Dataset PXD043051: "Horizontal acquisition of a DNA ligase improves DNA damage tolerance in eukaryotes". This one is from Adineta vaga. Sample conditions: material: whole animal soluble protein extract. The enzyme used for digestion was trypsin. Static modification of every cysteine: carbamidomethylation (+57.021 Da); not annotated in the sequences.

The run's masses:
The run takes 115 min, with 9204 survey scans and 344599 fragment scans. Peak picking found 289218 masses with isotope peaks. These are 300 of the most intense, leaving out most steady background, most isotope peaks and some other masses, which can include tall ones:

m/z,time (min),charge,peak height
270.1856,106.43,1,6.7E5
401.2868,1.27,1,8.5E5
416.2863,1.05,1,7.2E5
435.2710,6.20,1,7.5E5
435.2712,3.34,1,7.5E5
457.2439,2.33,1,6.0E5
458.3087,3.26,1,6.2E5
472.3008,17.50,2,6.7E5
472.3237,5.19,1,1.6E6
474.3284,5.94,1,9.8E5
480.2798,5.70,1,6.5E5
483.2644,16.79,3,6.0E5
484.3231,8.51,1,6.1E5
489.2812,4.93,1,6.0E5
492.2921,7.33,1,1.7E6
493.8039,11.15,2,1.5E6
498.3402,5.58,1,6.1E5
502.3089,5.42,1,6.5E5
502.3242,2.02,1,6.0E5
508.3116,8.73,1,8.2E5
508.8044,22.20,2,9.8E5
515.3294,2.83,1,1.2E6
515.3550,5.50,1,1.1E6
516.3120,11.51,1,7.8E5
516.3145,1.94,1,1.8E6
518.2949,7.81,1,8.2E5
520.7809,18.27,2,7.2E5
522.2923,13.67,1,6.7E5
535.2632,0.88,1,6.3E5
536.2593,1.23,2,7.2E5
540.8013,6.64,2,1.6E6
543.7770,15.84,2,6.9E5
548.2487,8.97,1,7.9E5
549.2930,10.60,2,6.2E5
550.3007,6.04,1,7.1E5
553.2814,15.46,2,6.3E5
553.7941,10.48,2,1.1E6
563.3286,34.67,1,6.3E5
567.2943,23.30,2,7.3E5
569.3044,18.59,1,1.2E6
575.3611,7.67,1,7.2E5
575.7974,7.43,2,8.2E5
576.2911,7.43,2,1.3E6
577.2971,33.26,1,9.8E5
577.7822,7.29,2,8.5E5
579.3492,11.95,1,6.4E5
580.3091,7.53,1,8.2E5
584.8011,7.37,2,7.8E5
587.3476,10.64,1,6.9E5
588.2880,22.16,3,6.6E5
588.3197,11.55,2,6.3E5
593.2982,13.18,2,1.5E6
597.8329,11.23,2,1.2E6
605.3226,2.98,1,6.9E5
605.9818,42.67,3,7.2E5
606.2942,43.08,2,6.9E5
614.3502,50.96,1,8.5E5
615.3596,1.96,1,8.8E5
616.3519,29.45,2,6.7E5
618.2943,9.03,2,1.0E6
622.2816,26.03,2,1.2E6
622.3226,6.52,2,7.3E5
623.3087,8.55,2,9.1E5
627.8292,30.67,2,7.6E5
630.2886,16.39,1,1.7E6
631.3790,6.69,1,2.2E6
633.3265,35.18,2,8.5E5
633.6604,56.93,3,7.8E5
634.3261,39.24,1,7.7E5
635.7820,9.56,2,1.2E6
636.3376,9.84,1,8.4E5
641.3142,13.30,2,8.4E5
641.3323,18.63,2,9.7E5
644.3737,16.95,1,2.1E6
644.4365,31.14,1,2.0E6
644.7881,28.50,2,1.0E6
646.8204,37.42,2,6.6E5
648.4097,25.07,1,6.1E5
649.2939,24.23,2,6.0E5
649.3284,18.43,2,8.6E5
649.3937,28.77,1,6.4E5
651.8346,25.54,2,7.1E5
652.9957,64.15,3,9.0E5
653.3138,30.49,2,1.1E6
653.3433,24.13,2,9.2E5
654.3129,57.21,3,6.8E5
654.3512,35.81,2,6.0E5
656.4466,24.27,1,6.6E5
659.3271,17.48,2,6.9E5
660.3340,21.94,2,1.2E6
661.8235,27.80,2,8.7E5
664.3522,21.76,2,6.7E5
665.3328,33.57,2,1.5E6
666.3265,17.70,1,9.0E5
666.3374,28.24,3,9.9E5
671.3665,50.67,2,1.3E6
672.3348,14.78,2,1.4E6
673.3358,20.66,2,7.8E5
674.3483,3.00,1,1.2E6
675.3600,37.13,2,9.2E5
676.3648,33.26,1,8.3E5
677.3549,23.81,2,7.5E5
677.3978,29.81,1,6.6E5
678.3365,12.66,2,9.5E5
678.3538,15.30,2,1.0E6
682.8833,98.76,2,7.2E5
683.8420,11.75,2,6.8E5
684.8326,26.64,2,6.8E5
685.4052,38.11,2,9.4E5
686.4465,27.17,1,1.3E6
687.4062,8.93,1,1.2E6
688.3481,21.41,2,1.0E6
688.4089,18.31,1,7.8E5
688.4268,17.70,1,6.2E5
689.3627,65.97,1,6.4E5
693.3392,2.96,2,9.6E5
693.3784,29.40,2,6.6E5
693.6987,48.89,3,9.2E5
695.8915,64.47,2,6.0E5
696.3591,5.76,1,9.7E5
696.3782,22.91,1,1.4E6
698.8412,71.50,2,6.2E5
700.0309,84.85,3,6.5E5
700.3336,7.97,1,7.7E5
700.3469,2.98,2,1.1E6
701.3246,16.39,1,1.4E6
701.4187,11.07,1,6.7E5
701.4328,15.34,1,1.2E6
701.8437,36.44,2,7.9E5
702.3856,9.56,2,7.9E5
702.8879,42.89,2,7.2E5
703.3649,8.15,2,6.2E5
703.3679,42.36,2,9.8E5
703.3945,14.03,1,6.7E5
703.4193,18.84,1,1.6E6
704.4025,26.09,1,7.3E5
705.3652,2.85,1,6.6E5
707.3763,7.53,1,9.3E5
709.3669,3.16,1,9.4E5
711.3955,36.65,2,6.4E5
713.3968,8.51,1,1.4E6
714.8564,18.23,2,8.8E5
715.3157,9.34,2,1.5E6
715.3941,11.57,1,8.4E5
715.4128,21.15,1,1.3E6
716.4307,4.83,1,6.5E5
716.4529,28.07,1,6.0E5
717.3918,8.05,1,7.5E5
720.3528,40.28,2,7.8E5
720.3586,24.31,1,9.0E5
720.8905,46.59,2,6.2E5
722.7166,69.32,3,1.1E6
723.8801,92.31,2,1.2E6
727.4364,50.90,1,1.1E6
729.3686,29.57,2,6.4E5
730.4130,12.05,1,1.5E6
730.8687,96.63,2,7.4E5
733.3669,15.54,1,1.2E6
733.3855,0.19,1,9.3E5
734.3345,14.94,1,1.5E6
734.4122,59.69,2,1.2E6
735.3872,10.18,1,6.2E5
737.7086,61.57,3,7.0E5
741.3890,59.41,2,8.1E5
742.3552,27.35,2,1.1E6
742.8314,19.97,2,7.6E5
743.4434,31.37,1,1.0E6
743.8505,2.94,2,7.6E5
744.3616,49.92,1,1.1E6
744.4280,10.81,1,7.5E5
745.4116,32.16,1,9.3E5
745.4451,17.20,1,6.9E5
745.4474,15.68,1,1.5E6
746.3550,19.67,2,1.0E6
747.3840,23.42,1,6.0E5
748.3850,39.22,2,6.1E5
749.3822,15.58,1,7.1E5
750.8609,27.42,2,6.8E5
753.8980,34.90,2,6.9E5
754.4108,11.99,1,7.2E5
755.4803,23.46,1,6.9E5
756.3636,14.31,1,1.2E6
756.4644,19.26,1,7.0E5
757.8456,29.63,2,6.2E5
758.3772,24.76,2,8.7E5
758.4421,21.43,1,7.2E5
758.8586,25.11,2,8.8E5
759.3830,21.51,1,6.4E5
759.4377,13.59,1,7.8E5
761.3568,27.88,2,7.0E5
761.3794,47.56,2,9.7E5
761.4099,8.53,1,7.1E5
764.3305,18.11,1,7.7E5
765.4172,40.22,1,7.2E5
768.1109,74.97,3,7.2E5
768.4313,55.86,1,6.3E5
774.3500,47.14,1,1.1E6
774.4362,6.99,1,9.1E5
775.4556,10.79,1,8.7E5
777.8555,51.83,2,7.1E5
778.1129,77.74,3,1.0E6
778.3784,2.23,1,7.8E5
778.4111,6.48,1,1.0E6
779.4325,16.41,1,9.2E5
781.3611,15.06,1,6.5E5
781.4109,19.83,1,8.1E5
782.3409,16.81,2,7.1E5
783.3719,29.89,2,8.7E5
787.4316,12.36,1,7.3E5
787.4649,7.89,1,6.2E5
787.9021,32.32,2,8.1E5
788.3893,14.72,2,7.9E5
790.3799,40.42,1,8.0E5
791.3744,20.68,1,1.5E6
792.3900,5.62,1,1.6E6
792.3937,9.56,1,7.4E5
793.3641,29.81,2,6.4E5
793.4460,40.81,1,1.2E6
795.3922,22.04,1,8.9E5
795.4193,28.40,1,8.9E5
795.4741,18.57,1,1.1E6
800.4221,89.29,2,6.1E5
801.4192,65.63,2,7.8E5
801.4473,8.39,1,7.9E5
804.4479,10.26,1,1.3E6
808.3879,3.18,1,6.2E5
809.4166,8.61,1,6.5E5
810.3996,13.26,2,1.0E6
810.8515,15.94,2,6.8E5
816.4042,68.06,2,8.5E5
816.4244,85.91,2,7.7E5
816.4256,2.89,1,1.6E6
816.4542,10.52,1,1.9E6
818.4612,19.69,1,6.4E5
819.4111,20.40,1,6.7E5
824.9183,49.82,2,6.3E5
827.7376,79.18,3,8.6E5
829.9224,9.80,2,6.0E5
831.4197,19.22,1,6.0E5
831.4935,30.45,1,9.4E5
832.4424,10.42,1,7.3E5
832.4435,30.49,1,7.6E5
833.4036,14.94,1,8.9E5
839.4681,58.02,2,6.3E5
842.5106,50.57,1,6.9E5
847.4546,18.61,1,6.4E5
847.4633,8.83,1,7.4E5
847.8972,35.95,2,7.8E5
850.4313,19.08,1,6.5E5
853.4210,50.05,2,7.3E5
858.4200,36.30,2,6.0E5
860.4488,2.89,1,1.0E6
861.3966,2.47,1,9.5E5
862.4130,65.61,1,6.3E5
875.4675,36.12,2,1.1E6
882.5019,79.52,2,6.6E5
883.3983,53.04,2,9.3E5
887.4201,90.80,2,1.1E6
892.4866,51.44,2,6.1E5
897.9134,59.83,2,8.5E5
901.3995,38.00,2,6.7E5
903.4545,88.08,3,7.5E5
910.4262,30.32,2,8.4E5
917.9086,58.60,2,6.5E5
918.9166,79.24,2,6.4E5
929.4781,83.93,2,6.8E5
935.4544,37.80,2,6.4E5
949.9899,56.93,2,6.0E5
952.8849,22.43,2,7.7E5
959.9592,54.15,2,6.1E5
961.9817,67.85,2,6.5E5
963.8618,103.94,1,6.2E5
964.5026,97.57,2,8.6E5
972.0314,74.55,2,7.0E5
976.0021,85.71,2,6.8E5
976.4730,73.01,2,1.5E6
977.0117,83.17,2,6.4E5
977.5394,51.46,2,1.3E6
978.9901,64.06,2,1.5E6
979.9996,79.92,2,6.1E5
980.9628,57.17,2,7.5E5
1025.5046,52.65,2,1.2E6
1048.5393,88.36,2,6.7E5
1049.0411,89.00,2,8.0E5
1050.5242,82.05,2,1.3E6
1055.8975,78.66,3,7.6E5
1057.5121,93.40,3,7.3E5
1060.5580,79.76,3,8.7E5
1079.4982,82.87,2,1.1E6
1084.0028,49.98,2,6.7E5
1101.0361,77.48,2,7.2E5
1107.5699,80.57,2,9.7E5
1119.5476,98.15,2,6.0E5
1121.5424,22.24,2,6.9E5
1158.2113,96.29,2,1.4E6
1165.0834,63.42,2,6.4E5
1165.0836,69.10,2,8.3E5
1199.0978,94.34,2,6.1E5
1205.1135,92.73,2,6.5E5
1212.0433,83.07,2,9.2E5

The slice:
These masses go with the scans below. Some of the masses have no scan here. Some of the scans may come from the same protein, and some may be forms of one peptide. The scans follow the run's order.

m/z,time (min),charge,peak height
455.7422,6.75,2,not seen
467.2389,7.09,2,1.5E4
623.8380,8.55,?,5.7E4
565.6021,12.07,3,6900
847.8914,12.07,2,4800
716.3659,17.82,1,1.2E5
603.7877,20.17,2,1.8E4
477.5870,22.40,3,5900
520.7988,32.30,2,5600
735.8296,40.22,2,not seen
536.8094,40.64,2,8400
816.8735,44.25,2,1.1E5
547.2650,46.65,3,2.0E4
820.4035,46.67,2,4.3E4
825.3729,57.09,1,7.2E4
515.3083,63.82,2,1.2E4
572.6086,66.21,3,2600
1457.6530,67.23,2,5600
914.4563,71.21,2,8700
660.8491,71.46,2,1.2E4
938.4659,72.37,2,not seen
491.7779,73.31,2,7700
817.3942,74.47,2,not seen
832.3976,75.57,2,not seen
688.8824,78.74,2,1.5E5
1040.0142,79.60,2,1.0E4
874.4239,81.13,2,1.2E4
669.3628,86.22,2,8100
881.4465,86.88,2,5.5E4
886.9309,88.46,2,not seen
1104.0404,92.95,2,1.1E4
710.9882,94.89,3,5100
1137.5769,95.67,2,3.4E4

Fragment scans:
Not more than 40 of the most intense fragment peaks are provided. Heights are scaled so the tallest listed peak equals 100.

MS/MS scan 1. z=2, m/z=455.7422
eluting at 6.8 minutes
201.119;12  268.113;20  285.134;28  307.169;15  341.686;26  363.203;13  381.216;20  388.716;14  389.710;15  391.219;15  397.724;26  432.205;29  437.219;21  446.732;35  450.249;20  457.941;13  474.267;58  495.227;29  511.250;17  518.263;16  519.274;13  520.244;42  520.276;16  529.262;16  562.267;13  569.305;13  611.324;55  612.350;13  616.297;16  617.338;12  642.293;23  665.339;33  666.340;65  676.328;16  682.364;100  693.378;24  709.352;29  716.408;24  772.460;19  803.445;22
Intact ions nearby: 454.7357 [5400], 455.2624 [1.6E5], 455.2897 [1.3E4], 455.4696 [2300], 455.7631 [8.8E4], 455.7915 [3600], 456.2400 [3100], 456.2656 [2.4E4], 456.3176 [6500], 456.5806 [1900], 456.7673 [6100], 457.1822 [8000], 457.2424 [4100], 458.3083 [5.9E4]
Assignment: EVAHDLAR (0.98)
Explained peaks:
* 341.686 = y(6)++
* 391.219 = y(7)++
* 437.219 = b(4)+
* 446.732 = parent-H2O++
* 474.267 = y(4)+
* 611.324 = y(5)+
* 682.364 = y(6)+

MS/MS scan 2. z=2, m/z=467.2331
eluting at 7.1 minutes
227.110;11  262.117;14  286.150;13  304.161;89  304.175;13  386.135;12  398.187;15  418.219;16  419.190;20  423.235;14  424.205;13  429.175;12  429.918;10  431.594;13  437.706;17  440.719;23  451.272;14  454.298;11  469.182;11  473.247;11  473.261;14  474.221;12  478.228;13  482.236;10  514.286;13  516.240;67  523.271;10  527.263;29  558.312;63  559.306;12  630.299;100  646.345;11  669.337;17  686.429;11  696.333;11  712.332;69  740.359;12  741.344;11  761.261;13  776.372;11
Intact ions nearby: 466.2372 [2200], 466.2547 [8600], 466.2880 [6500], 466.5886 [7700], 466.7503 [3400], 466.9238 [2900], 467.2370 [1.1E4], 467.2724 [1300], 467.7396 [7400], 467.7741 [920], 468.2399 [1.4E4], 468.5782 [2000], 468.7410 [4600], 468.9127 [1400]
Assignment: GFGRPDER (0.60) / another sequence or form (0.40)
Explained peaks:
* 262.117 = b(3)+
* 286.150 = y(2)-H2O+
* 304.161 = y(2)+
* 418.219 = b(4)+
* 419.190 = y(3)+
* 516.240 = y(4)+
* 630.299 = b(6)+
* 712.332 = y(6)-NH3+

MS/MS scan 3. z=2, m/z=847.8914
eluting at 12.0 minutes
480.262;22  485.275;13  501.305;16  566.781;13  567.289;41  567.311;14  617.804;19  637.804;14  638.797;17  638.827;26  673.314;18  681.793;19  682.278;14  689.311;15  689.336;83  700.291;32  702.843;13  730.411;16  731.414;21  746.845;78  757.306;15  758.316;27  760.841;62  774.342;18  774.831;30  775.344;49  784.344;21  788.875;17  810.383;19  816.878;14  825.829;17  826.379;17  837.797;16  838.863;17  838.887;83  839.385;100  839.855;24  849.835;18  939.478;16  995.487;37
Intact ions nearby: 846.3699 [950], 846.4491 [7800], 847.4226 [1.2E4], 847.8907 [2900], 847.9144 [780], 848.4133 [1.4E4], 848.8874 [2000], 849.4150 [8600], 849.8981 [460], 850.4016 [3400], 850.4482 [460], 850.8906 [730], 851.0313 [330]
Assignment: TTDGSTHGKNESFWK (0.99)
Explained peaks:
* 480.262 = y(3)+
* 566.781 = y(9)++
* 567.289 = y(4)+
* 681.793 = b(13)++
* 682.278 = b(7)-H2O+
* 689.336 = y(12)++
* 700.291 = b(7)+
* 746.845 = y(13)++
* 757.306 = b(8)+
* 774.831 = b(14)++
* 810.383 = y(6)+
* 838.887 = parent-H2O++
* 839.385 = parent-NH3++
* 995.487 = y(8)+

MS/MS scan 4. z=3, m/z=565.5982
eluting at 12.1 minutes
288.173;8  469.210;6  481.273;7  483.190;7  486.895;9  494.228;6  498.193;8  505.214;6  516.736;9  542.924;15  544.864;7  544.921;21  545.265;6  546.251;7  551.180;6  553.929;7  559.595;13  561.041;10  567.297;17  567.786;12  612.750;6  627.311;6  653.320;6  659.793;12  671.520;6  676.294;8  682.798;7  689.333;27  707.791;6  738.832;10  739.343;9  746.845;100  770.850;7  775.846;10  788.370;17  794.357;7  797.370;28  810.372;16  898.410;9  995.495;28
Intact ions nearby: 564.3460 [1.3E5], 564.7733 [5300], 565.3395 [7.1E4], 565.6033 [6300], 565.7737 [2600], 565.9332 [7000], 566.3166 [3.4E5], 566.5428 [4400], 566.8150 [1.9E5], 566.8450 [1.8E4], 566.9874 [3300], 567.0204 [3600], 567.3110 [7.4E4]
Same neutral mass as scan 3, in a different charge state and at about the same time. The peaks in common include scan 3's y(4)+, y(6)+, y(8)+, y(12)++ and y(13)++.
Assignment: TTDGSTHGKNESFWK (0.90)
Explained peaks:
* 559.595 = parent-H2O+++
* 567.297 = y(4)+
* 689.333 = y(12)++
* 746.845 = y(13)++
* 788.370 = y(14)-H2O++
* 797.370 = y(14)++
* 810.372 = y(6)+
* 995.495 = y(8)+

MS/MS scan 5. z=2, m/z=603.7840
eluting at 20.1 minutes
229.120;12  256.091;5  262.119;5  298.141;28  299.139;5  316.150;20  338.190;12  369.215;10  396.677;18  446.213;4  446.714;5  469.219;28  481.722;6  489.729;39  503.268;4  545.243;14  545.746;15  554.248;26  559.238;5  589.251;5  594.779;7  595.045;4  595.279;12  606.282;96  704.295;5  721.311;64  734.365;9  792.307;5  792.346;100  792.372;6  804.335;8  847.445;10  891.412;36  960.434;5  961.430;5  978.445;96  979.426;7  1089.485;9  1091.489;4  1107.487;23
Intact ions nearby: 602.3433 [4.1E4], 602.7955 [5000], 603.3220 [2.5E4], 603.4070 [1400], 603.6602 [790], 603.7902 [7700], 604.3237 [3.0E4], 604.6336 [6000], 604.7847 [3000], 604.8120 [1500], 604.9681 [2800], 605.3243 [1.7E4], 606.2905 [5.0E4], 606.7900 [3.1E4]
Assignment: VESVADHMYR (0.99)
Explained peaks:
* 229.120 = b(2)+
* 298.141 = b(3)-H2O+
* 316.150 = b(3)+
* 396.677 = y(6)++
* 446.213 = y(7)++
* 469.219 = y(3)+
* 489.729 = y(8)++
* 545.243 = y(9)-H2O++
* 545.746 = y(9)-H2O++ isotope
* 554.248 = y(9)++
* 589.251 = y(4)-NH3+
* 594.779 = parent-H2O++
* 595.279 = parent-NH3++
* 606.282 = y(4)+
* 704.295 = y(5)-NH3+
* 721.311 = y(5)+
* 792.346 = y(6)+
* 891.412 = y(7)+
* 960.434 = y(8)-H2O+
* 961.430 = y(8)-NH3+
* 978.445 = y(8)+
* 1089.485 = y(9)-H2O+
* 1107.487 = y(9)+

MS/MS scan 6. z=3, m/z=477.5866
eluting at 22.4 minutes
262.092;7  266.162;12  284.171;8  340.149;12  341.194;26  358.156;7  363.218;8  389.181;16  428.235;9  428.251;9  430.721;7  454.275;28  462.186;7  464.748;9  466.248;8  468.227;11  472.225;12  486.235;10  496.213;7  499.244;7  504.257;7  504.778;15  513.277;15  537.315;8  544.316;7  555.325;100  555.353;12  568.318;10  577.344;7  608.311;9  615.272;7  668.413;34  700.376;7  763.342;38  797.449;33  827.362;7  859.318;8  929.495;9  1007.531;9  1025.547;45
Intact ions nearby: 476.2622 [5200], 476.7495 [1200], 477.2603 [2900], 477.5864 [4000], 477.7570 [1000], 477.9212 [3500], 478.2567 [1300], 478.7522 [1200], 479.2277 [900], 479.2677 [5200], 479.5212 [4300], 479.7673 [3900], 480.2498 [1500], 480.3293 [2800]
Assignment: YNKPMEITLGHK (0.99)
Explained peaks:
* 266.162 = y(2)-H2O+
* 284.171 = y(2)+
* 341.194 = y(3)+
* 389.181 = b(3)-NH3+
* 454.275 = y(4)+
* 464.748 = y(8)++
* 486.235 = b(4)-NH3+
* 513.277 = y(9)++
* 537.315 = y(5)-H2O+
* 555.325 = y(5)+
* 568.318 = y(10)-H2O++
* 668.413 = y(6)+
* 763.342 = b(6)+
* 797.449 = y(7)+
* 1007.531 = y(9)-H2O+
* 1025.547 = y(9)+

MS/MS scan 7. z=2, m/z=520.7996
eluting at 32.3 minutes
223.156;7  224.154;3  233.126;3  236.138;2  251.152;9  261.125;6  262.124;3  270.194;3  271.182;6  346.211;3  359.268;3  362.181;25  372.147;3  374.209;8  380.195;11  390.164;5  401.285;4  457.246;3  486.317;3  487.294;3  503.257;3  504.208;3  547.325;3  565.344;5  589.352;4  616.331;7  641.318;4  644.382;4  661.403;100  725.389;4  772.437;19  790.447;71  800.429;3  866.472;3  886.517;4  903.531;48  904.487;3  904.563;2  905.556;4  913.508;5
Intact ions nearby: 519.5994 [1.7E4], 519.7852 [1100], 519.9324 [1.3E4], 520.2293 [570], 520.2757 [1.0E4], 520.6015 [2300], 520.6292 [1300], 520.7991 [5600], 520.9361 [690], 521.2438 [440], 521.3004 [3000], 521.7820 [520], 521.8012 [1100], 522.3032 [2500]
Assignment: HIEPYILR (0.98)
Explained peaks:
* 223.156 = a(2)+
* 233.126 = int PY-CO
* 251.152 = b(2)+
* 261.125 = int PY
* 270.194 = y(2)-H2O+
* 362.181 = b(3)-H2O+
* 374.209 = int PYI
* 380.195 = b(3)+
* 390.164 = int EPY
* 401.285 = y(3)+
* 487.294 = int PYIL
* 547.325 = y(4)-NH3+
* 644.382 = y(5)-NH3+
* 661.403 = y(5)+
* 772.437 = y(6)-H2O+
* 790.447 = y(6)+
* 866.472 = b(7)+
* 886.517 = y(7)-NH3+
* 903.531 = y(7)+

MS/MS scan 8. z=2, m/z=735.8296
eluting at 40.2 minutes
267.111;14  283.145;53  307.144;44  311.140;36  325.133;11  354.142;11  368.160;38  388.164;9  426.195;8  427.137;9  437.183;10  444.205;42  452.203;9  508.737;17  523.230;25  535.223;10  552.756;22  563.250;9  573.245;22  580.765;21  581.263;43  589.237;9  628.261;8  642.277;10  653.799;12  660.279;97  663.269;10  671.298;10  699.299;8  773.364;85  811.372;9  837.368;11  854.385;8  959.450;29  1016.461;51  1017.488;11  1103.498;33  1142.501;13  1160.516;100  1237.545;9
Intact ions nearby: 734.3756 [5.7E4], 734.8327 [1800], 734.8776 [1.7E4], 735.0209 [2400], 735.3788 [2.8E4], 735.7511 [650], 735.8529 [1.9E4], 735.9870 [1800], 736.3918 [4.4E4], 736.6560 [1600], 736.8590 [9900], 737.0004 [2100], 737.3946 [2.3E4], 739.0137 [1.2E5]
Assignment: FYGSGWLSEHCK (0.99)
Explained peaks:
* 267.111 = int EH
* 283.145 = a(2)+
* 307.144 = y(2)+
* 311.140 = b(2)+
* 354.142 = int SEH
* 368.160 = b(3)+
* 388.164 = int GSGW
* 426.195 = y(3)-H2O+
* 437.183 = b(4)-H2O+
* 444.205 = y(3)+
* 508.737 = y(8)++
* 573.245 = y(4)+
* 580.765 = y(10)++
* 642.277 = y(5)-H2O+
* 660.279 = y(5)+
* 773.364 = y(6)+
* 811.372 = b(7)+
* 959.450 = y(7)+
* 1016.461 = y(8)+
* 1103.498 = y(9)+
* 1142.501 = y(10)-H2O+
* 1160.516 = y(10)+

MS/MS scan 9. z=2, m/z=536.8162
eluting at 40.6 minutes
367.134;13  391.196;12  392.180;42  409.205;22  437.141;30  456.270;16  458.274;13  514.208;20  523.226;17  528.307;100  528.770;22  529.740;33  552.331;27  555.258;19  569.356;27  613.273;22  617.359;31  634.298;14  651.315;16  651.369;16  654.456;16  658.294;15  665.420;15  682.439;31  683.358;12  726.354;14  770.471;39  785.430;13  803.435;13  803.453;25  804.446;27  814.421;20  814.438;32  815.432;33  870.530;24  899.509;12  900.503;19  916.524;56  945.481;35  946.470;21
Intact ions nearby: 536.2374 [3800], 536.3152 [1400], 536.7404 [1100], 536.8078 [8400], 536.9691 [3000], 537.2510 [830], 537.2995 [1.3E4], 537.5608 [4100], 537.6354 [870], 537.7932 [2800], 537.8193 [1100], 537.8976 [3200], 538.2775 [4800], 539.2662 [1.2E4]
Assignment: RLWLISER (0.85) / another sequence or form (0.15)
Explained peaks:
* 391.196 = y(3)+
* 456.270 = b(3)+
* 528.307 = parent-NH3++
* 552.331 = b(4)-NH3+
* 569.356 = b(4)+
* 617.359 = y(5)+
* 665.420 = b(5)-NH3+
* 682.439 = b(5)+
* 785.430 = y(6)-H2O+
* 803.435 = y(6)+
* 899.509 = y(7)-NH3+
* 916.524 = y(7)+

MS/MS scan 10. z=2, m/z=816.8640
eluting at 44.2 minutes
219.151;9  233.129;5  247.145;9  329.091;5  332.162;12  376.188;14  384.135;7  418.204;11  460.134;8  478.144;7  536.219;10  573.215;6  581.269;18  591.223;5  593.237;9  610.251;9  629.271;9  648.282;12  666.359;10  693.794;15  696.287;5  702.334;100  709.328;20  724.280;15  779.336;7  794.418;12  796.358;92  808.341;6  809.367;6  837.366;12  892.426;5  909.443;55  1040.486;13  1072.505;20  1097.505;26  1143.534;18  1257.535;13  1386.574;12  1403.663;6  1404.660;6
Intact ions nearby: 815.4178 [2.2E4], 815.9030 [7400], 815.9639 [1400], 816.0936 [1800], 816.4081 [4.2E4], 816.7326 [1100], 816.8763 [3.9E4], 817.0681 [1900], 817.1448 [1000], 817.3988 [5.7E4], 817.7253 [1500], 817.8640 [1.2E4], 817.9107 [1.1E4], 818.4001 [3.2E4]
Assignment: FVECGMISQYNER (0.99)
Explained peaks:
* 219.151 = a(2)+
* 247.145 = b(2)+
* 332.162 = int MIS
* 376.188 = b(3)+
* 418.204 = y(3)+
* 478.144 = int ECGM
* 536.219 = b(4)+
* 581.269 = y(4)+
* 593.237 = b(5)+
* 629.271 = y(10)++
* 693.794 = y(11)++
* 696.287 = a(6)+
* 709.328 = y(5)+
* 724.280 = b(6)+
* 779.336 = y(6)-NH3+
* 796.358 = y(6)+
* 808.341 = parent-NH3++
* 809.367 = a(7)+
* 837.366 = b(7)+
* 909.443 = y(7)+
* 1040.486 = y(8)+
* 1097.505 = y(9)+
* 1257.535 = y(10)+
* 1386.574 = y(11)+

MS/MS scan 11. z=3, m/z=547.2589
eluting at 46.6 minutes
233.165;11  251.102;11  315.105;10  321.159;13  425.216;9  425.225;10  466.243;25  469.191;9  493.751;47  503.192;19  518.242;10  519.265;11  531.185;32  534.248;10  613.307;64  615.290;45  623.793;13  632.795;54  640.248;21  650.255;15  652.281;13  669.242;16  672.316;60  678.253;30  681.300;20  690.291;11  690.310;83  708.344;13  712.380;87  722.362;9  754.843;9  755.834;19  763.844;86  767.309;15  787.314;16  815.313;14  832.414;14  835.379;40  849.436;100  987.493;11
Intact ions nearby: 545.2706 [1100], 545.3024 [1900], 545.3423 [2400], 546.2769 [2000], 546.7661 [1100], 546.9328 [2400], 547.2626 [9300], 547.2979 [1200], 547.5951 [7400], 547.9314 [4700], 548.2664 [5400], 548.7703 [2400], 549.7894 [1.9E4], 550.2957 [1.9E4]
Assignment: LFDYDHHVFQYR (0.99)
Explained peaks:
* 233.165 = a(2)+
* 321.159 = y(2)-NH3+
* 425.225 = y(6)++
* 466.243 = y(3)+
* 493.751 = y(7)++
* 531.185 = int DYDH
* 613.307 = y(4)+
* 623.793 = y(9)-H2O++
* 632.795 = y(9)++
* 681.300 = y(10)-H2O++
* 690.310 = y(10)++
* 712.380 = y(5)+
* 754.843 = y(11)-H2O++
* 763.844 = y(11)++
* 832.414 = y(6)-NH3+
* 849.436 = y(6)+

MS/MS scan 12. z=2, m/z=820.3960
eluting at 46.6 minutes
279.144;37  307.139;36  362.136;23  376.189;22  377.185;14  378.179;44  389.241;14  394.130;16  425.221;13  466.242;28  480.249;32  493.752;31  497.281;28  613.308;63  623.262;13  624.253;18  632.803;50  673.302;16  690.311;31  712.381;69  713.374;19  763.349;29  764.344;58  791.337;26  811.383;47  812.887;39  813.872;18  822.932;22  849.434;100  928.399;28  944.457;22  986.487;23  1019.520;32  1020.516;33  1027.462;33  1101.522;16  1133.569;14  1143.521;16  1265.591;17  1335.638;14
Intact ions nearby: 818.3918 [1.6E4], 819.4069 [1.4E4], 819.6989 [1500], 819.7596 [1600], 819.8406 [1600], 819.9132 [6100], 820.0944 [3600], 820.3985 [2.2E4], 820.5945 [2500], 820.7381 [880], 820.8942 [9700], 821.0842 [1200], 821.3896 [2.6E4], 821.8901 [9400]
The same neutral mass as scan 11, at another charge and at about the same time. The peaks in common include that scan's y(3)+, y(4)+, y(5)+, y(6)+, y(6)++, y(7)++, y(9)++ and y(10)++.
Assignment: LFDYDHHVFQYR (0.90)
Explained peaks:
* 376.189 = b(3)+
* 425.221 = y(6)++
* 466.242 = y(3)+
* 493.752 = y(7)++
* 613.308 = y(4)+
* 632.803 = y(9)++
* 690.311 = y(10)++
* 712.381 = y(5)+
* 791.337 = b(6)+
* 811.383 = parent-H2O++
* 849.434 = y(6)+
* 928.399 = b(7)+
* 986.487 = y(7)+
* 1027.462 = b(8)+
* 1101.522 = y(8)+

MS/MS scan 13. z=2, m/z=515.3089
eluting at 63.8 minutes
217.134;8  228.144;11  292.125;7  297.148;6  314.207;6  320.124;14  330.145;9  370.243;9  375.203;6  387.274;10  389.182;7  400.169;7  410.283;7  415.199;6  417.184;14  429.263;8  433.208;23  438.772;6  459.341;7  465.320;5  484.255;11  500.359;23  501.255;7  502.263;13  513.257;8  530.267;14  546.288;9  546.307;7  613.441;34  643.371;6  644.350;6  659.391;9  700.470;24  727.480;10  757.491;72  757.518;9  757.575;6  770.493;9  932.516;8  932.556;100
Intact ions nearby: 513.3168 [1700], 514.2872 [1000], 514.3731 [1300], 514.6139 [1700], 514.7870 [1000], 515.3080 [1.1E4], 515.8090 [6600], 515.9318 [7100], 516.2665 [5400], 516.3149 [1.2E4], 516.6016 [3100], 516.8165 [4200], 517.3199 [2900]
Assignment: (+42.01)-M(+15.99)NLILIVR (0.35) / another sequence or form (0.65)
Explained peaks:
* 370.243 = y(3)-NH3+
* 387.274 = y(3)+
* 417.184 = b(3)+
* 500.359 = y(4)+
* 530.267 = b(4)+
* 613.441 = y(5)+

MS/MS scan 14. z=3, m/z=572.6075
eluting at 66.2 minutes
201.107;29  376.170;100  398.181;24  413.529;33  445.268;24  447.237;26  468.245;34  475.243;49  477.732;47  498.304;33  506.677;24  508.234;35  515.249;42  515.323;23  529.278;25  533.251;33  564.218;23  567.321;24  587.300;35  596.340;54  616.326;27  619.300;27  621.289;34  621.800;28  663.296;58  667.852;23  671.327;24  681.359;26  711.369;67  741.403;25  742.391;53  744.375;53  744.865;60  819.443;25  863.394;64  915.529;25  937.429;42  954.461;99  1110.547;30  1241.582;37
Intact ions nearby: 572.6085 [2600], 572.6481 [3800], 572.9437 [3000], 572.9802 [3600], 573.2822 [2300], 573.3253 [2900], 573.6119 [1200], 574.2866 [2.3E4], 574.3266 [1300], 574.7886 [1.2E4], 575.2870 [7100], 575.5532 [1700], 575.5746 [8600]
Assignment: unknown

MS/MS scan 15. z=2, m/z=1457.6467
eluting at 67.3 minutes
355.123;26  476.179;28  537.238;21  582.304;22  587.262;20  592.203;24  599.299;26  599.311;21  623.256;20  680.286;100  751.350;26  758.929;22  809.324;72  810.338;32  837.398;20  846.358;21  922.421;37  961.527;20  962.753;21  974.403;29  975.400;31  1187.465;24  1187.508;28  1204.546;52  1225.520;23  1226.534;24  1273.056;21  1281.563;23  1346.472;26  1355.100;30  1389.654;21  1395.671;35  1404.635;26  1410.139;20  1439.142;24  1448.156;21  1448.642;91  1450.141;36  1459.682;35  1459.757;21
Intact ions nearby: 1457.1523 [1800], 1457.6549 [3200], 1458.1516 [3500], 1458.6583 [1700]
Assignment: no confident match

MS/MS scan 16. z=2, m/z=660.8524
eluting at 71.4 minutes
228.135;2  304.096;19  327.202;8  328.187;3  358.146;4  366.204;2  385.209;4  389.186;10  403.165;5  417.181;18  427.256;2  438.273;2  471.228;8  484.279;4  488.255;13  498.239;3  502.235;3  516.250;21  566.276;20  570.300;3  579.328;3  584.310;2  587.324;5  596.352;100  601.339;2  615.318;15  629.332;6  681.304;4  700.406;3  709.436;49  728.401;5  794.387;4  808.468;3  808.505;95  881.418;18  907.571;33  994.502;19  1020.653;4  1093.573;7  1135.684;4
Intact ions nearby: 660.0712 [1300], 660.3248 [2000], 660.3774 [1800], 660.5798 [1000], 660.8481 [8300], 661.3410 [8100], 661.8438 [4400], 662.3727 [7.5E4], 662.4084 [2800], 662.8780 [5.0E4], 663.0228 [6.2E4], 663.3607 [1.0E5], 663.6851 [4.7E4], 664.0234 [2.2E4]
Assignment: NLVISIDPYMR (0.99)
Explained peaks:
* 228.135 = b(2)+
* 327.202 = b(3)+
* 389.186 = y(6)-NH3++
* 566.276 = y(4)+
* 681.304 = y(5)+
* 794.387 = y(6)+
* 881.418 = y(7)+
* 994.502 = y(8)+
* 1093.573 = y(9)+

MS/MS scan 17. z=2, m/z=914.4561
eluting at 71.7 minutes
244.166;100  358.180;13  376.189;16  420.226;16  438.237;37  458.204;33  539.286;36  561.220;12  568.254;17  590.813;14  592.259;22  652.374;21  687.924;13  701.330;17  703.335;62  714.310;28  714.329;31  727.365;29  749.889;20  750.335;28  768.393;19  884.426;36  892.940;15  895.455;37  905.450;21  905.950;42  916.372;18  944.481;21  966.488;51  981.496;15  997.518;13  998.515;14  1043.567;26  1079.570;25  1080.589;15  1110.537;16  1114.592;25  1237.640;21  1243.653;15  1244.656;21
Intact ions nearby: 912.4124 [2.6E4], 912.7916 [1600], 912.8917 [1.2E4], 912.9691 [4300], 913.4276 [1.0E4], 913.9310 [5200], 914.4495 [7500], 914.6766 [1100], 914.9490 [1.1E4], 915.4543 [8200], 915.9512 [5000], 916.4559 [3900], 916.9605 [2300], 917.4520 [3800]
Assignment: TPMQGAQAVLQCALDPK (0.99)
Explained peaks:
* 244.166 = y(2)+
* 458.204 = b(4)+
* 568.254 = b(6)-H2O+
* 703.335 = y(6)+
* 714.329 = b(7)+
* 749.889 = y(14)++
* 884.426 = b(9)+
* 905.450 = parent-H2O++
* 905.950 = parent-NH3++
* 944.481 = y(8)+
* 997.518 = b(10)+
* 998.515 = b(10)+ isotope
* 1043.567 = y(9)+
* 1114.592 = y(10)+
Probably mixed in: EFVTDGTLAQDLTQYK [z=2] - b(3)+ 376.189, y(3)+ 438.237, y(4)+ 539.286, b(5)+ 592.259, b(7)+ 750.335, y(7)+ 895.455, y(8)+ 966.488, y(9)+ 1079.570, y(11)+ 1237.640

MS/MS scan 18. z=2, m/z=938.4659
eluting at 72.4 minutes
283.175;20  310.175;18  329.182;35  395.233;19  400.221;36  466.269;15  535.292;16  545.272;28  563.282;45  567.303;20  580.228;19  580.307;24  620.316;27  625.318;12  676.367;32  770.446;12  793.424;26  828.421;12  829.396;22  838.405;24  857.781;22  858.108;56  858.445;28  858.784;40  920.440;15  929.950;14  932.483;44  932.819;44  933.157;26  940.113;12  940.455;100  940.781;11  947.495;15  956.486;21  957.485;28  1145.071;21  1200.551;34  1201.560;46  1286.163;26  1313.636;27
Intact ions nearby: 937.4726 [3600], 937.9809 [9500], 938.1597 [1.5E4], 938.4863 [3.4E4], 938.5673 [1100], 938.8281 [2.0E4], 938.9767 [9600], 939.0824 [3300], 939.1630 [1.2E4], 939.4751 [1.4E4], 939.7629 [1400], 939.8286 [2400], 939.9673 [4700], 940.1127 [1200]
Assignment: unassigned

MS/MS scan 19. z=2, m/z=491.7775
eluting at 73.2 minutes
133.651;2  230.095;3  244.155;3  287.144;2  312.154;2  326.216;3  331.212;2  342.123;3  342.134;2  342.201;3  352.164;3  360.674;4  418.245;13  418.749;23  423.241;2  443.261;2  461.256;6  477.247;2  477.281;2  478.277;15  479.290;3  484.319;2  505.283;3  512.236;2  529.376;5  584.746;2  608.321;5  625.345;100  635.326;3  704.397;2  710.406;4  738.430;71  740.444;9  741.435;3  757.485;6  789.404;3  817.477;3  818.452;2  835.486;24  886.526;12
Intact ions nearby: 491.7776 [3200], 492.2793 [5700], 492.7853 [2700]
Assignment: FPIFFGVR (0.90)
Explained peaks:
* 331.212 = y(3)+
* 352.164 = int FFG
* 418.245 = y(7)++
* 461.256 = y(4)-NH3+
* 478.277 = y(4)+
* 505.283 = b(4)+
* 608.321 = y(5)-NH3+
* 625.345 = y(5)+
* 738.430 = y(6)+
* 818.452 = y(7)-NH3+
* 835.486 = y(7)+

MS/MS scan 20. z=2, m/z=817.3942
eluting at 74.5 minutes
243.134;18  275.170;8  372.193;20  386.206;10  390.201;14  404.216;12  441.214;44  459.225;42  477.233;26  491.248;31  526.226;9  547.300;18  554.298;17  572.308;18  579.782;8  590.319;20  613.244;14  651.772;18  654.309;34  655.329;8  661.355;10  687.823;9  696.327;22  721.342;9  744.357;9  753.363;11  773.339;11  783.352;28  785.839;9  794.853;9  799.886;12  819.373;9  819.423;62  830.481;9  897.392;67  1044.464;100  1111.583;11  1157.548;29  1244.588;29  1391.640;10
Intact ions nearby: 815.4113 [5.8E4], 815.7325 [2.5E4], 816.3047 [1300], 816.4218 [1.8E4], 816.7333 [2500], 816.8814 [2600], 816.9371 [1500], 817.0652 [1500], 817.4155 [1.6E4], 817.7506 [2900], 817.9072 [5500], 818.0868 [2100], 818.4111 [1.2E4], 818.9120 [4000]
Assignment: not identified

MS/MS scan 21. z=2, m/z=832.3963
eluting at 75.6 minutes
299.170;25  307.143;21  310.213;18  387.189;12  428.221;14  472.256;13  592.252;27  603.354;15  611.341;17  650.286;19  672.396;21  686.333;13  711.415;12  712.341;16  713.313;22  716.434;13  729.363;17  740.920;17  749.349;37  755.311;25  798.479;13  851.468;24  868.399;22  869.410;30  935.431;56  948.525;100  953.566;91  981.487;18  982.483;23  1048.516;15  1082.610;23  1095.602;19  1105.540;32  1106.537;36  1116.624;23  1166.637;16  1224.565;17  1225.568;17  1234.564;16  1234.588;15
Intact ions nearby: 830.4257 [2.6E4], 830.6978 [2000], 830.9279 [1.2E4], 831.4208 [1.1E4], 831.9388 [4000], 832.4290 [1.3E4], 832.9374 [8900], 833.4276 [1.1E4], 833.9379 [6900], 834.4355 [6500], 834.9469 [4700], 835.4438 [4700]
Assignment: GQLMEGLWVDDICK (0.99)
Explained peaks:
* 299.170 = b(3)+
* 307.143 = y(2)+
* 650.286 = y(5)+
* 712.341 = b(7)-NH3+
* 729.363 = b(7)+
* 749.349 = y(6)+
* 935.431 = y(7)+
* 1048.516 = y(8)+
* 1105.540 = y(9)+
* 1106.537 = y(9)+ isotope
* 1234.588 = y(10)+

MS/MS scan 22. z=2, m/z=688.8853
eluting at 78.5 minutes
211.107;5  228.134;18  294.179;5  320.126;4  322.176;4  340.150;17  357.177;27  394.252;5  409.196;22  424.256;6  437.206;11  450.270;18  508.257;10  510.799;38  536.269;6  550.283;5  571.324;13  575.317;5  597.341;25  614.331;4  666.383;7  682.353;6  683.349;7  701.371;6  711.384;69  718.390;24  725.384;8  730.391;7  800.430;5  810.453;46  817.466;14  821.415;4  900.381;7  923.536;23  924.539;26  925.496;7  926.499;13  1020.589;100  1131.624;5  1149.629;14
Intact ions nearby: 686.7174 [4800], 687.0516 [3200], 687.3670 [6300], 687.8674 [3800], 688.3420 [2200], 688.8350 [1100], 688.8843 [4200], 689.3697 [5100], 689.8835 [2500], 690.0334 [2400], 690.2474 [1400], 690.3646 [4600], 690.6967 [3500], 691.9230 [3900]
Assignment: LNEPLVNFFVGK (0.99)
Explained peaks:
* 211.107 = b(2)-NH3+
* 228.134 = b(2)+
* 340.150 = b(3)-NH3+
* 357.177 = b(3)+
* 424.256 = int PLVN
* 437.206 = b(4)-NH3+
* 450.270 = y(4)+
* 508.257 = int VNFF
* 510.799 = y(9)++
* 550.283 = b(5)-NH3+
* 571.324 = int PLVNF
* 575.317 = y(10)++
* 597.341 = y(5)+
* 666.383 = b(6)+
* 711.384 = y(6)+
* 718.390 = int PLVNFF
* 810.453 = y(7)+
* 923.536 = y(8)+
* 924.539 = y(8)+ isotope
* 1020.589 = y(9)+
* 1131.624 = y(10)-H2O+
* 1149.629 = y(10)+

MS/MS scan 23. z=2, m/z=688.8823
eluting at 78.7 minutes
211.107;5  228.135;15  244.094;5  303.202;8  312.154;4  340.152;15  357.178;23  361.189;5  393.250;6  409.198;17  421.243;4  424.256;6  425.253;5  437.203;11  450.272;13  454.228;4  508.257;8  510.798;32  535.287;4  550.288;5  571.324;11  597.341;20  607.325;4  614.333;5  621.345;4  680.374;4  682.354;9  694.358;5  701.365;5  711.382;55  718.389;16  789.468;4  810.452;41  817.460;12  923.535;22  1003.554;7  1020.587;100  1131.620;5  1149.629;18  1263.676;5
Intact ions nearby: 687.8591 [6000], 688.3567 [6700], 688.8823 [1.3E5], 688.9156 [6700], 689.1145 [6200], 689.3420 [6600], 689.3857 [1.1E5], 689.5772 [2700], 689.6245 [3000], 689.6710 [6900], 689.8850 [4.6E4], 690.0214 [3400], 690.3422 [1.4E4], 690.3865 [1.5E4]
The same precursor as scan 22 and at about the same time. The peaks in common include that scan's y(4)+, y(5)+, y(6)+, y(7)+, y(8)+, y(9)+, y(9)++ and y(10)+.
Assignment: LNEPLVNFFVGK (0.99)
Explained peaks:
* 211.107 = b(2)-NH3+
* 228.135 = b(2)+
* 244.094 = int NE
* 303.202 = y(3)+
* 340.152 = b(3)-NH3+
* 357.178 = b(3)+
* 361.189 = int VNF
* 424.256 = int PLVN
* 437.203 = b(4)-NH3+
* 450.272 = y(4)+
* 454.228 = b(4)+
* 508.257 = int VNFF
* 510.798 = y(9)++
* 550.288 = b(5)-NH3+
* 571.324 = int PLVNF
* 597.341 = y(5)+
* 680.374 = parent-NH3++
* 694.358 = y(6)-NH3+
* 711.382 = y(6)+
* 718.389 = int PLVNFF
* 810.452 = y(7)+
* 923.535 = y(8)+
* 1003.554 = y(9)-NH3+
* 1020.587 = y(9)+
* 1131.620 = y(10)-H2O+
* 1149.629 = y(10)+
* 1263.676 = y(11)+

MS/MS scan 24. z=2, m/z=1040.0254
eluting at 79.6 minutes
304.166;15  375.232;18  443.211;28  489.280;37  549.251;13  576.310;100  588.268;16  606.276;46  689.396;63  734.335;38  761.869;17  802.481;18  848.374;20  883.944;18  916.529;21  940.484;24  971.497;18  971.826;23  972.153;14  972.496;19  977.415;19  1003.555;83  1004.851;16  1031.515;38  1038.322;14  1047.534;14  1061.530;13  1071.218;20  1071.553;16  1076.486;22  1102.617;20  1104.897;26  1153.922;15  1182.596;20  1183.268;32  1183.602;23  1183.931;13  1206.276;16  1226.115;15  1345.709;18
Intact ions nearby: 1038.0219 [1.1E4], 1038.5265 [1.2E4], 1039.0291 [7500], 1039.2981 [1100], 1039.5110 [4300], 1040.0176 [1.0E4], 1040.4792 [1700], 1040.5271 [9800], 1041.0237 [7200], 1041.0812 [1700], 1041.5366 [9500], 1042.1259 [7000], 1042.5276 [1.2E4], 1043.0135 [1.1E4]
Assignment: EAIEYQNEVSNLLSGGLSR (0.99)
Explained peaks:
* 375.232 = y(3)+
* 443.211 = b(4)+
* 489.280 = y(5)+
* 576.310 = y(6)+
* 588.268 = b(5)-H2O+
* 606.276 = b(5)+
* 689.396 = y(7)+
* 734.335 = b(6)+
* 802.481 = y(8)+
* 848.374 = b(7)+
* 916.529 = y(9)+
* 977.415 = b(8)+
* 1003.555 = y(10)+
* 1031.515 = parent-NH3++
* 1076.486 = b(9)+
* 1102.617 = y(11)+
* 1345.709 = y(13)+

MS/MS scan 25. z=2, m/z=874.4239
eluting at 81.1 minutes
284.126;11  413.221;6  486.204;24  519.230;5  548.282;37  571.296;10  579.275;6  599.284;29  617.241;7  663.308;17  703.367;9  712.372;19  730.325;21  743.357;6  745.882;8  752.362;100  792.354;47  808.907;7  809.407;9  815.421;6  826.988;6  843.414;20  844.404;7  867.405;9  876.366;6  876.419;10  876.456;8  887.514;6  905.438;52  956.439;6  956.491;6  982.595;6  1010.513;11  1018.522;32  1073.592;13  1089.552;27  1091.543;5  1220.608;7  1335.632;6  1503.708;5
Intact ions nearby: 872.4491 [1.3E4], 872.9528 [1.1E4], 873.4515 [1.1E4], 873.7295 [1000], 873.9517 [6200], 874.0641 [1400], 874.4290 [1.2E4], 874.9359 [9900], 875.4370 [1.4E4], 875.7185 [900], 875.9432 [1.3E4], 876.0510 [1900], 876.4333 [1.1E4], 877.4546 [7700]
Assignment: MLPADMALIEDPEFR (0.99)
Explained peaks:
* 284.126 = int PAD
* 413.221 = b(4)+
* 486.204 = int PADMA
* 548.282 = y(4)+
* 599.284 = int PADMAL
* 663.308 = y(5)+
* 730.325 = b(7)+
* 743.357 = y(13)-H2O++
* 752.362 = y(13)++
* 792.354 = y(6)+
* 808.907 = y(14)++
* 809.407 = y(14)++ isotope
* 815.421 = a(8)+
* 843.414 = b(8)+
* 905.438 = y(7)+
* 956.491 = b(9)+
* 1018.522 = y(8)+
* 1089.552 = y(9)+
* 1220.608 = y(10)+
* 1335.632 = y(11)+
* 1503.708 = y(13)+

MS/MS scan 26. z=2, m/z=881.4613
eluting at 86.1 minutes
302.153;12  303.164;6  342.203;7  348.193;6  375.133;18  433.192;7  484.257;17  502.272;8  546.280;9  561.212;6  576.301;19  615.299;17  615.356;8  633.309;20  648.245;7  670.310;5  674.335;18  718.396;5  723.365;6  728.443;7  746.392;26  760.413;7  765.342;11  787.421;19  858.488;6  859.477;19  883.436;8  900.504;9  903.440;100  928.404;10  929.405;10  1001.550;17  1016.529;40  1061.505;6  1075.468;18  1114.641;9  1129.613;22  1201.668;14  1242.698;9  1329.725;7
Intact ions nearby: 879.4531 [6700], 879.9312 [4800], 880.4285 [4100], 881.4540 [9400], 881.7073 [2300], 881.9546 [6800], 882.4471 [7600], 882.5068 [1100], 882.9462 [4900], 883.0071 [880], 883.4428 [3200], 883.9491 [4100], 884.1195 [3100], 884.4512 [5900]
Assignment: MAVMSLLLPTVNEESK (0.90)
Explained peaks:
* 302.153 = b(3)+
* 433.192 = b(4)+
* 615.299 = b(6)-H2O+
* 633.309 = b(6)+
* 718.396 = a(7)+
* 746.392 = b(7)+
* 859.477 = b(8)+
* 903.440 = y(8)+
* 1016.529 = y(9)+
* 1129.613 = y(10)+
* 1242.698 = y(11)+
* 1329.725 = y(12)+
Probably mixed in: CVDWSLTLLQQGWR [z=2] - b(3)+ 375.133, y(4)+ 546.280, b(4)+ 561.212, b(5)+ 648.245, y(5)+ 674.335, y(6)+ 787.421, y(7)+ 900.504, y(8)+ 1001.550, y(9)+ 1114.641, y(10)+ 1201.668

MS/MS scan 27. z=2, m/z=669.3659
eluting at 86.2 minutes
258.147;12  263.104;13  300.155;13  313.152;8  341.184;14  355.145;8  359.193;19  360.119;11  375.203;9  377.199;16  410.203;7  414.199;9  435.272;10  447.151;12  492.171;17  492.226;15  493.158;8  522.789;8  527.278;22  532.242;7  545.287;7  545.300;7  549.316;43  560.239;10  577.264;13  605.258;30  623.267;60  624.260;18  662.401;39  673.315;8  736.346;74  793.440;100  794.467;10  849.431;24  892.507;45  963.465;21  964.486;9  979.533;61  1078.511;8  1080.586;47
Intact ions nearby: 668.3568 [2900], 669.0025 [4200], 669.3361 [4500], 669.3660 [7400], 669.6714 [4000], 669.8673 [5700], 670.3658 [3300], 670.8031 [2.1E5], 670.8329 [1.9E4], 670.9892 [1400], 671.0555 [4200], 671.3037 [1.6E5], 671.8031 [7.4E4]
Assignment: SGLTSVMLNFLR (0.99)
Explained peaks:
* 258.147 = b(3)+
* 341.184 = b(4)-H2O+
* 359.193 = b(4)+
* 375.203 = int LNF
* 435.272 = y(3)+
* 527.278 = b(6)-H2O+
* 545.287 = b(6)+
* 549.316 = y(4)+
* 662.401 = y(5)+
* 793.440 = y(6)+
* 892.507 = y(7)+
* 979.533 = y(8)+
* 1080.586 = y(9)+

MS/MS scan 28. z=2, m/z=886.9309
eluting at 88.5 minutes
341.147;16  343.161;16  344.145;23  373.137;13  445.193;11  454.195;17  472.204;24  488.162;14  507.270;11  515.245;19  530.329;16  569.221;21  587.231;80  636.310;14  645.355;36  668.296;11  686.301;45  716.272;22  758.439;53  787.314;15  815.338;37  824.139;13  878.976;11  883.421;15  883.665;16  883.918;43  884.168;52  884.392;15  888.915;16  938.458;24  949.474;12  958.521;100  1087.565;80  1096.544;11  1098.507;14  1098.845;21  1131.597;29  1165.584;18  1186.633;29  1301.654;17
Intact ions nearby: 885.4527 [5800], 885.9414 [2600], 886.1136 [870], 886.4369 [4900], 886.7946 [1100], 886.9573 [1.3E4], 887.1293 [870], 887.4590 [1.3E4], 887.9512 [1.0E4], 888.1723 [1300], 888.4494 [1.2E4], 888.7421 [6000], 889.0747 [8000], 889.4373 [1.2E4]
Assignment: no confident match

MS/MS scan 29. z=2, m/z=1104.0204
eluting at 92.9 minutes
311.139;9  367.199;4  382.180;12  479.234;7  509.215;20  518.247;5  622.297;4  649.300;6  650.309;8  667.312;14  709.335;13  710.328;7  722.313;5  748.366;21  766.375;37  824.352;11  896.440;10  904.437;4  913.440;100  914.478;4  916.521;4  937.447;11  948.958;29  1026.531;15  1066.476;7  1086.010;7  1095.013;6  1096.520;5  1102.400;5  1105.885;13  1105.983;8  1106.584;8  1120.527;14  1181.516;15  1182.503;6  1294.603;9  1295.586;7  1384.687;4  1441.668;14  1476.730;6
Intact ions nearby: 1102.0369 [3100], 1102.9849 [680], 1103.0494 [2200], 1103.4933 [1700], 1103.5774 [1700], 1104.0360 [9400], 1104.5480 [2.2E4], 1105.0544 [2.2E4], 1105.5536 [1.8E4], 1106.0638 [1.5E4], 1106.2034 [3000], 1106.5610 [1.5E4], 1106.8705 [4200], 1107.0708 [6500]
Assignment: FYAPSTVFIDEIDSLCSSR (0.99)
Explained peaks:
* 311.139 = b(2)+
* 382.180 = b(3)+
* 479.234 = b(4)+
* 509.215 = y(4)+
* 622.297 = y(5)+
* 649.300 = b(6)-H2O+
* 667.312 = b(6)+
* 709.335 = y(6)+
* 748.366 = b(7)-H2O+
* 766.375 = b(7)+
* 824.352 = y(7)+
* 904.437 = y(16)-H2O++
* 913.440 = b(8)+
* 937.447 = y(8)+
* 948.958 = y(17)++
* 1026.531 = b(9)+
* 1066.476 = y(9)+
* 1095.013 = parent-H2O++
* 1181.516 = y(10)+
* 1294.603 = y(11)+
* 1441.668 = y(12)+

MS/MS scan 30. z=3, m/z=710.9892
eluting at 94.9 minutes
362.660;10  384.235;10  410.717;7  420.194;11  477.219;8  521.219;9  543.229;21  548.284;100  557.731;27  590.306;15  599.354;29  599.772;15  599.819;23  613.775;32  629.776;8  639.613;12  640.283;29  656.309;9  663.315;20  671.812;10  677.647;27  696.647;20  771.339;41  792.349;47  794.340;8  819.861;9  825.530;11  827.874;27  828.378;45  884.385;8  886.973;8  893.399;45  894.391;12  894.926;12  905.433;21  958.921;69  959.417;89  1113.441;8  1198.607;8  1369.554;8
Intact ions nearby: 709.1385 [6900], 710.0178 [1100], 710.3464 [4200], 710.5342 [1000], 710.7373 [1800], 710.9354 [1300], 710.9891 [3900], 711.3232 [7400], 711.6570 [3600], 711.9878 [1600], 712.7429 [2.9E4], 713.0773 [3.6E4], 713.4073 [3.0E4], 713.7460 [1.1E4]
Against scan 25, the neutral mass is about 383.11 Da heavier. The peaks in common include that scan's y(4)+, y(5)+, y(6)+ and y(7)+. Shifted by that mass: scan 25's b(7)+ to 1113.441 (b(10)+ here).
Assignment: TLMMLPADMALIEDPEFR + a calcium ion in place of two protons (+37.947 Da) (site open) (0.90)
Explained peaks:
* 477.219 = b(4)+
* 548.284 = y(4)+
* 590.306 = b(5)+
* 639.613 = y(16)+++
* 663.315 = y(5)+
* 771.339 = y(13)++
* 792.349 = y(6)+
* 827.874 = y(14)++
* 828.378 = y(14)++ isotope
* 884.385 = y(15)-H2O++
* 893.399 = y(15)++
* 905.433 = y(7)+
* 958.921 = y(16)++
* 959.417 = y(16)++ isotope
* 1113.441 = b(10)+

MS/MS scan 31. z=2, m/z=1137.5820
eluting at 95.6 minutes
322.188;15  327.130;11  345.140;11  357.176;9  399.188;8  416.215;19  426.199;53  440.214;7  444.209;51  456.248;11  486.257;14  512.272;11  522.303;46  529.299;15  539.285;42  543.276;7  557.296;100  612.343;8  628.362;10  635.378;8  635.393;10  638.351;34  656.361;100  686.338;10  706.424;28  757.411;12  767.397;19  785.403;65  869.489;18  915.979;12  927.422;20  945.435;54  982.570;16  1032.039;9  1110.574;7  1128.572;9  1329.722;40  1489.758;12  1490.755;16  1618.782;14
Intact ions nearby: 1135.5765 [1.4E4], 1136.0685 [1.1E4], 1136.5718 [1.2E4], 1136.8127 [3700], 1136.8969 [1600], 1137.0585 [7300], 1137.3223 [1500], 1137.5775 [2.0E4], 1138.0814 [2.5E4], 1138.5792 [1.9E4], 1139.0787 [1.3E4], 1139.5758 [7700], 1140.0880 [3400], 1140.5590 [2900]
Assignment: AGDTVLVECPSYLYALSIFR (0.99)
Explained peaks:
* 322.188 = y(2)+
* 327.130 = b(4)-H2O+
* 345.140 = b(4)+
* 416.215 = a(5)+
* 426.199 = b(5)-H2O+
* 444.209 = b(5)+
* 522.303 = y(4)+
* 529.299 = a(6)+
* 539.285 = b(6)-H2O+
* 557.296 = b(6)+
* 635.393 = y(5)+
* 638.351 = b(7)-H2O+
* 656.361 = b(7)+
* 706.424 = y(6)+
* 757.411 = a(8)+
* 767.397 = b(8)-H2O+
* 785.403 = b(8)+
* 869.489 = y(7)+
* 915.979 = y(15)++
* 927.422 = b(9)-H2O+
* 945.435 = b(9)+
* 982.570 = y(8)+
* 1128.572 = parent-H2O++
* 1329.722 = y(11)+
* 1489.758 = y(12)+
* 1490.755 = y(12)+ isotope
* 1618.782 = y(13)+

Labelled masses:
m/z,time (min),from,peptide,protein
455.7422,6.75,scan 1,EVAHDLAR,Retinol dehydrogenase 13-like protein (A0A814GD85)
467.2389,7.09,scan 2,GFGRPDER (uncertain),"Uncharacterized protein (A0A814RJJ5), if the peptide is right"
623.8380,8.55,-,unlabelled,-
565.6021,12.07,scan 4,TTDGSTHGKNESFWK,"Cytochrome c peroxidase, mitochondrial (A0A818L0N2)"
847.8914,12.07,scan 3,TTDGSTHGKNESFWK,"Cytochrome c peroxidase, mitochondrial (A0A818L0N2)"
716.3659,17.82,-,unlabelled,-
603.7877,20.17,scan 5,VESVADHMYR,5'-deoxynucleotidase HDDC2 (A0A815NUD5)
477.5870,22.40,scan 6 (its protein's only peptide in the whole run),YNKPMEITLGHK,peptidylprolyl isomerase (A0A819E762) (rests on one peptide)
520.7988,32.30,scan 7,HIEPYILR,Uncharacterized protein (A0A814RJJ5)
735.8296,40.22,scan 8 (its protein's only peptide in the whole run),FYGSGWLSEHCK,Calcineurin-like phosphoesterase domain-containing protein (A0A815QT52) (rests on one peptide)
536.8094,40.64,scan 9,RLWLISER,Retinol dehydrogenase 13-like protein (A0A814GD85)
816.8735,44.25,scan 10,FVECGMISQYNER,15-oxoprostaglandin 13-reductase (A0A814Y483)
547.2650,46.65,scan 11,LFDYDHHVFQYR,Uncharacterized protein (A0A814RJJ5)
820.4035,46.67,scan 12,LFDYDHHVFQYR,Uncharacterized protein (A0A814RJJ5)
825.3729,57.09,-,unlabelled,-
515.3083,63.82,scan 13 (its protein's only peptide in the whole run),(+42.01)-M(+15.99)NLILIVR (only a guess),"Uncharacterized protein (A0A815A937), if the peptide is right (rests on one peptide)"
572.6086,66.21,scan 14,unlabelled,-
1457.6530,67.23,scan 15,unlabelled,-
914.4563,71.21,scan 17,TPMQGAQAVLQCALDPK,Retinol dehydrogenase 13-like protein (A0A814GD85)
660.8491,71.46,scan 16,NLVISIDPYMR,15-oxoprostaglandin 13-reductase (A0A814Y483)
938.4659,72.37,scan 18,unlabelled,-
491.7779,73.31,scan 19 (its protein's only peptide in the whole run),FPIFFGVR,ORM1-like protein 2 (A0A815LTG7) (rests on one peptide)
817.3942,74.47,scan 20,unlabelled,-
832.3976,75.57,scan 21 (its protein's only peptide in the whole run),GQLMEGLWVDDICK,MORN repeat-containing protein 3 (A0A816A0S0) (rests on one peptide)
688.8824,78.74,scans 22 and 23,LNEPLVNFFVGK,15-oxoprostaglandin 13-reductase (A0A814Y483)
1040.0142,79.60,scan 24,EAIEYQNEVSNLLSGGLSR,Charged multivesicular body protein 6 (A0A819EEL0)
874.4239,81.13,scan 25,MLPADMALIEDPEFR,"Cytochrome c peroxidase, mitochondrial (A0A818L0N2)"
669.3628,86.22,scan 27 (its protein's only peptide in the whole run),SGLTSVMLNFLR,LIM interaction domain-containing protein (A0A815V8B6) (rests on one peptide)
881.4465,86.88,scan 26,MAVMSLLLPTVNEESK,5'-deoxynucleotidase HDDC2 (A0A815NUD5)
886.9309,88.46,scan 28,unlabelled,-
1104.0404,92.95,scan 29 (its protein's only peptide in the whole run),FYAPSTVFIDEIDSLCSSR,KATNA1 (rests on one peptide)
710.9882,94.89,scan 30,TLMMLPADMALIEDPEFR + a calcium ion in place of two protons (+37.947 Da) (site open),"Cytochrome c peroxidase, mitochondrial (A0A818L0N2)"
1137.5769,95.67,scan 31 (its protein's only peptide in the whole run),AGDTVLVECPSYLYALSIFR,Aminotransferase class I/classII large domain-containing protein (A0A813PLW5) (rests on one peptide)

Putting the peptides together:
- Scans 1, 9 and 17: 3 peptides of Retinol dehydrogenase 13-like protein (EDS130_LOCUS14523, A0A814GD85, Adineta ricciae). These scans cover residues 56-63, 265-281 and 310-317 of its 323 residues.
- Scans 3, 4, 25 and 30: 3 peptides of Cytochrome c peroxidase, mitochondrial (JYZ213_LOCUS28158, A0A818L0N2, Adineta steineri). These scans cover residues 288-305 and 338-352 of its 356 residues.
- Scans 5 and 26: 2 peptides of 5'-deoxynucleotidase HDDC2 (EDS130_LOCUS15212, A0A815NUD5, Adineta ricciae). These scans cover residues 30-55 of its 257 residues.
- Scans 7, 11 and 12: 2 peptides of Uncharacterized protein (EDS130_LOCUS21769, A0A814RJJ5, Adineta ricciae). These scans cover residues 52-63 and 108-115 of its 291 residues. Scan 2 may belong here too.
- Scans 10, 16, 22 and 23: 3 peptides of 15-oxoprostaglandin 13-reductase (QVE165_LOCUS27071, A0A814Y483, Adineta steineri). These scans cover residues 48-58, 75-86 and 254-266 of its 352 residues.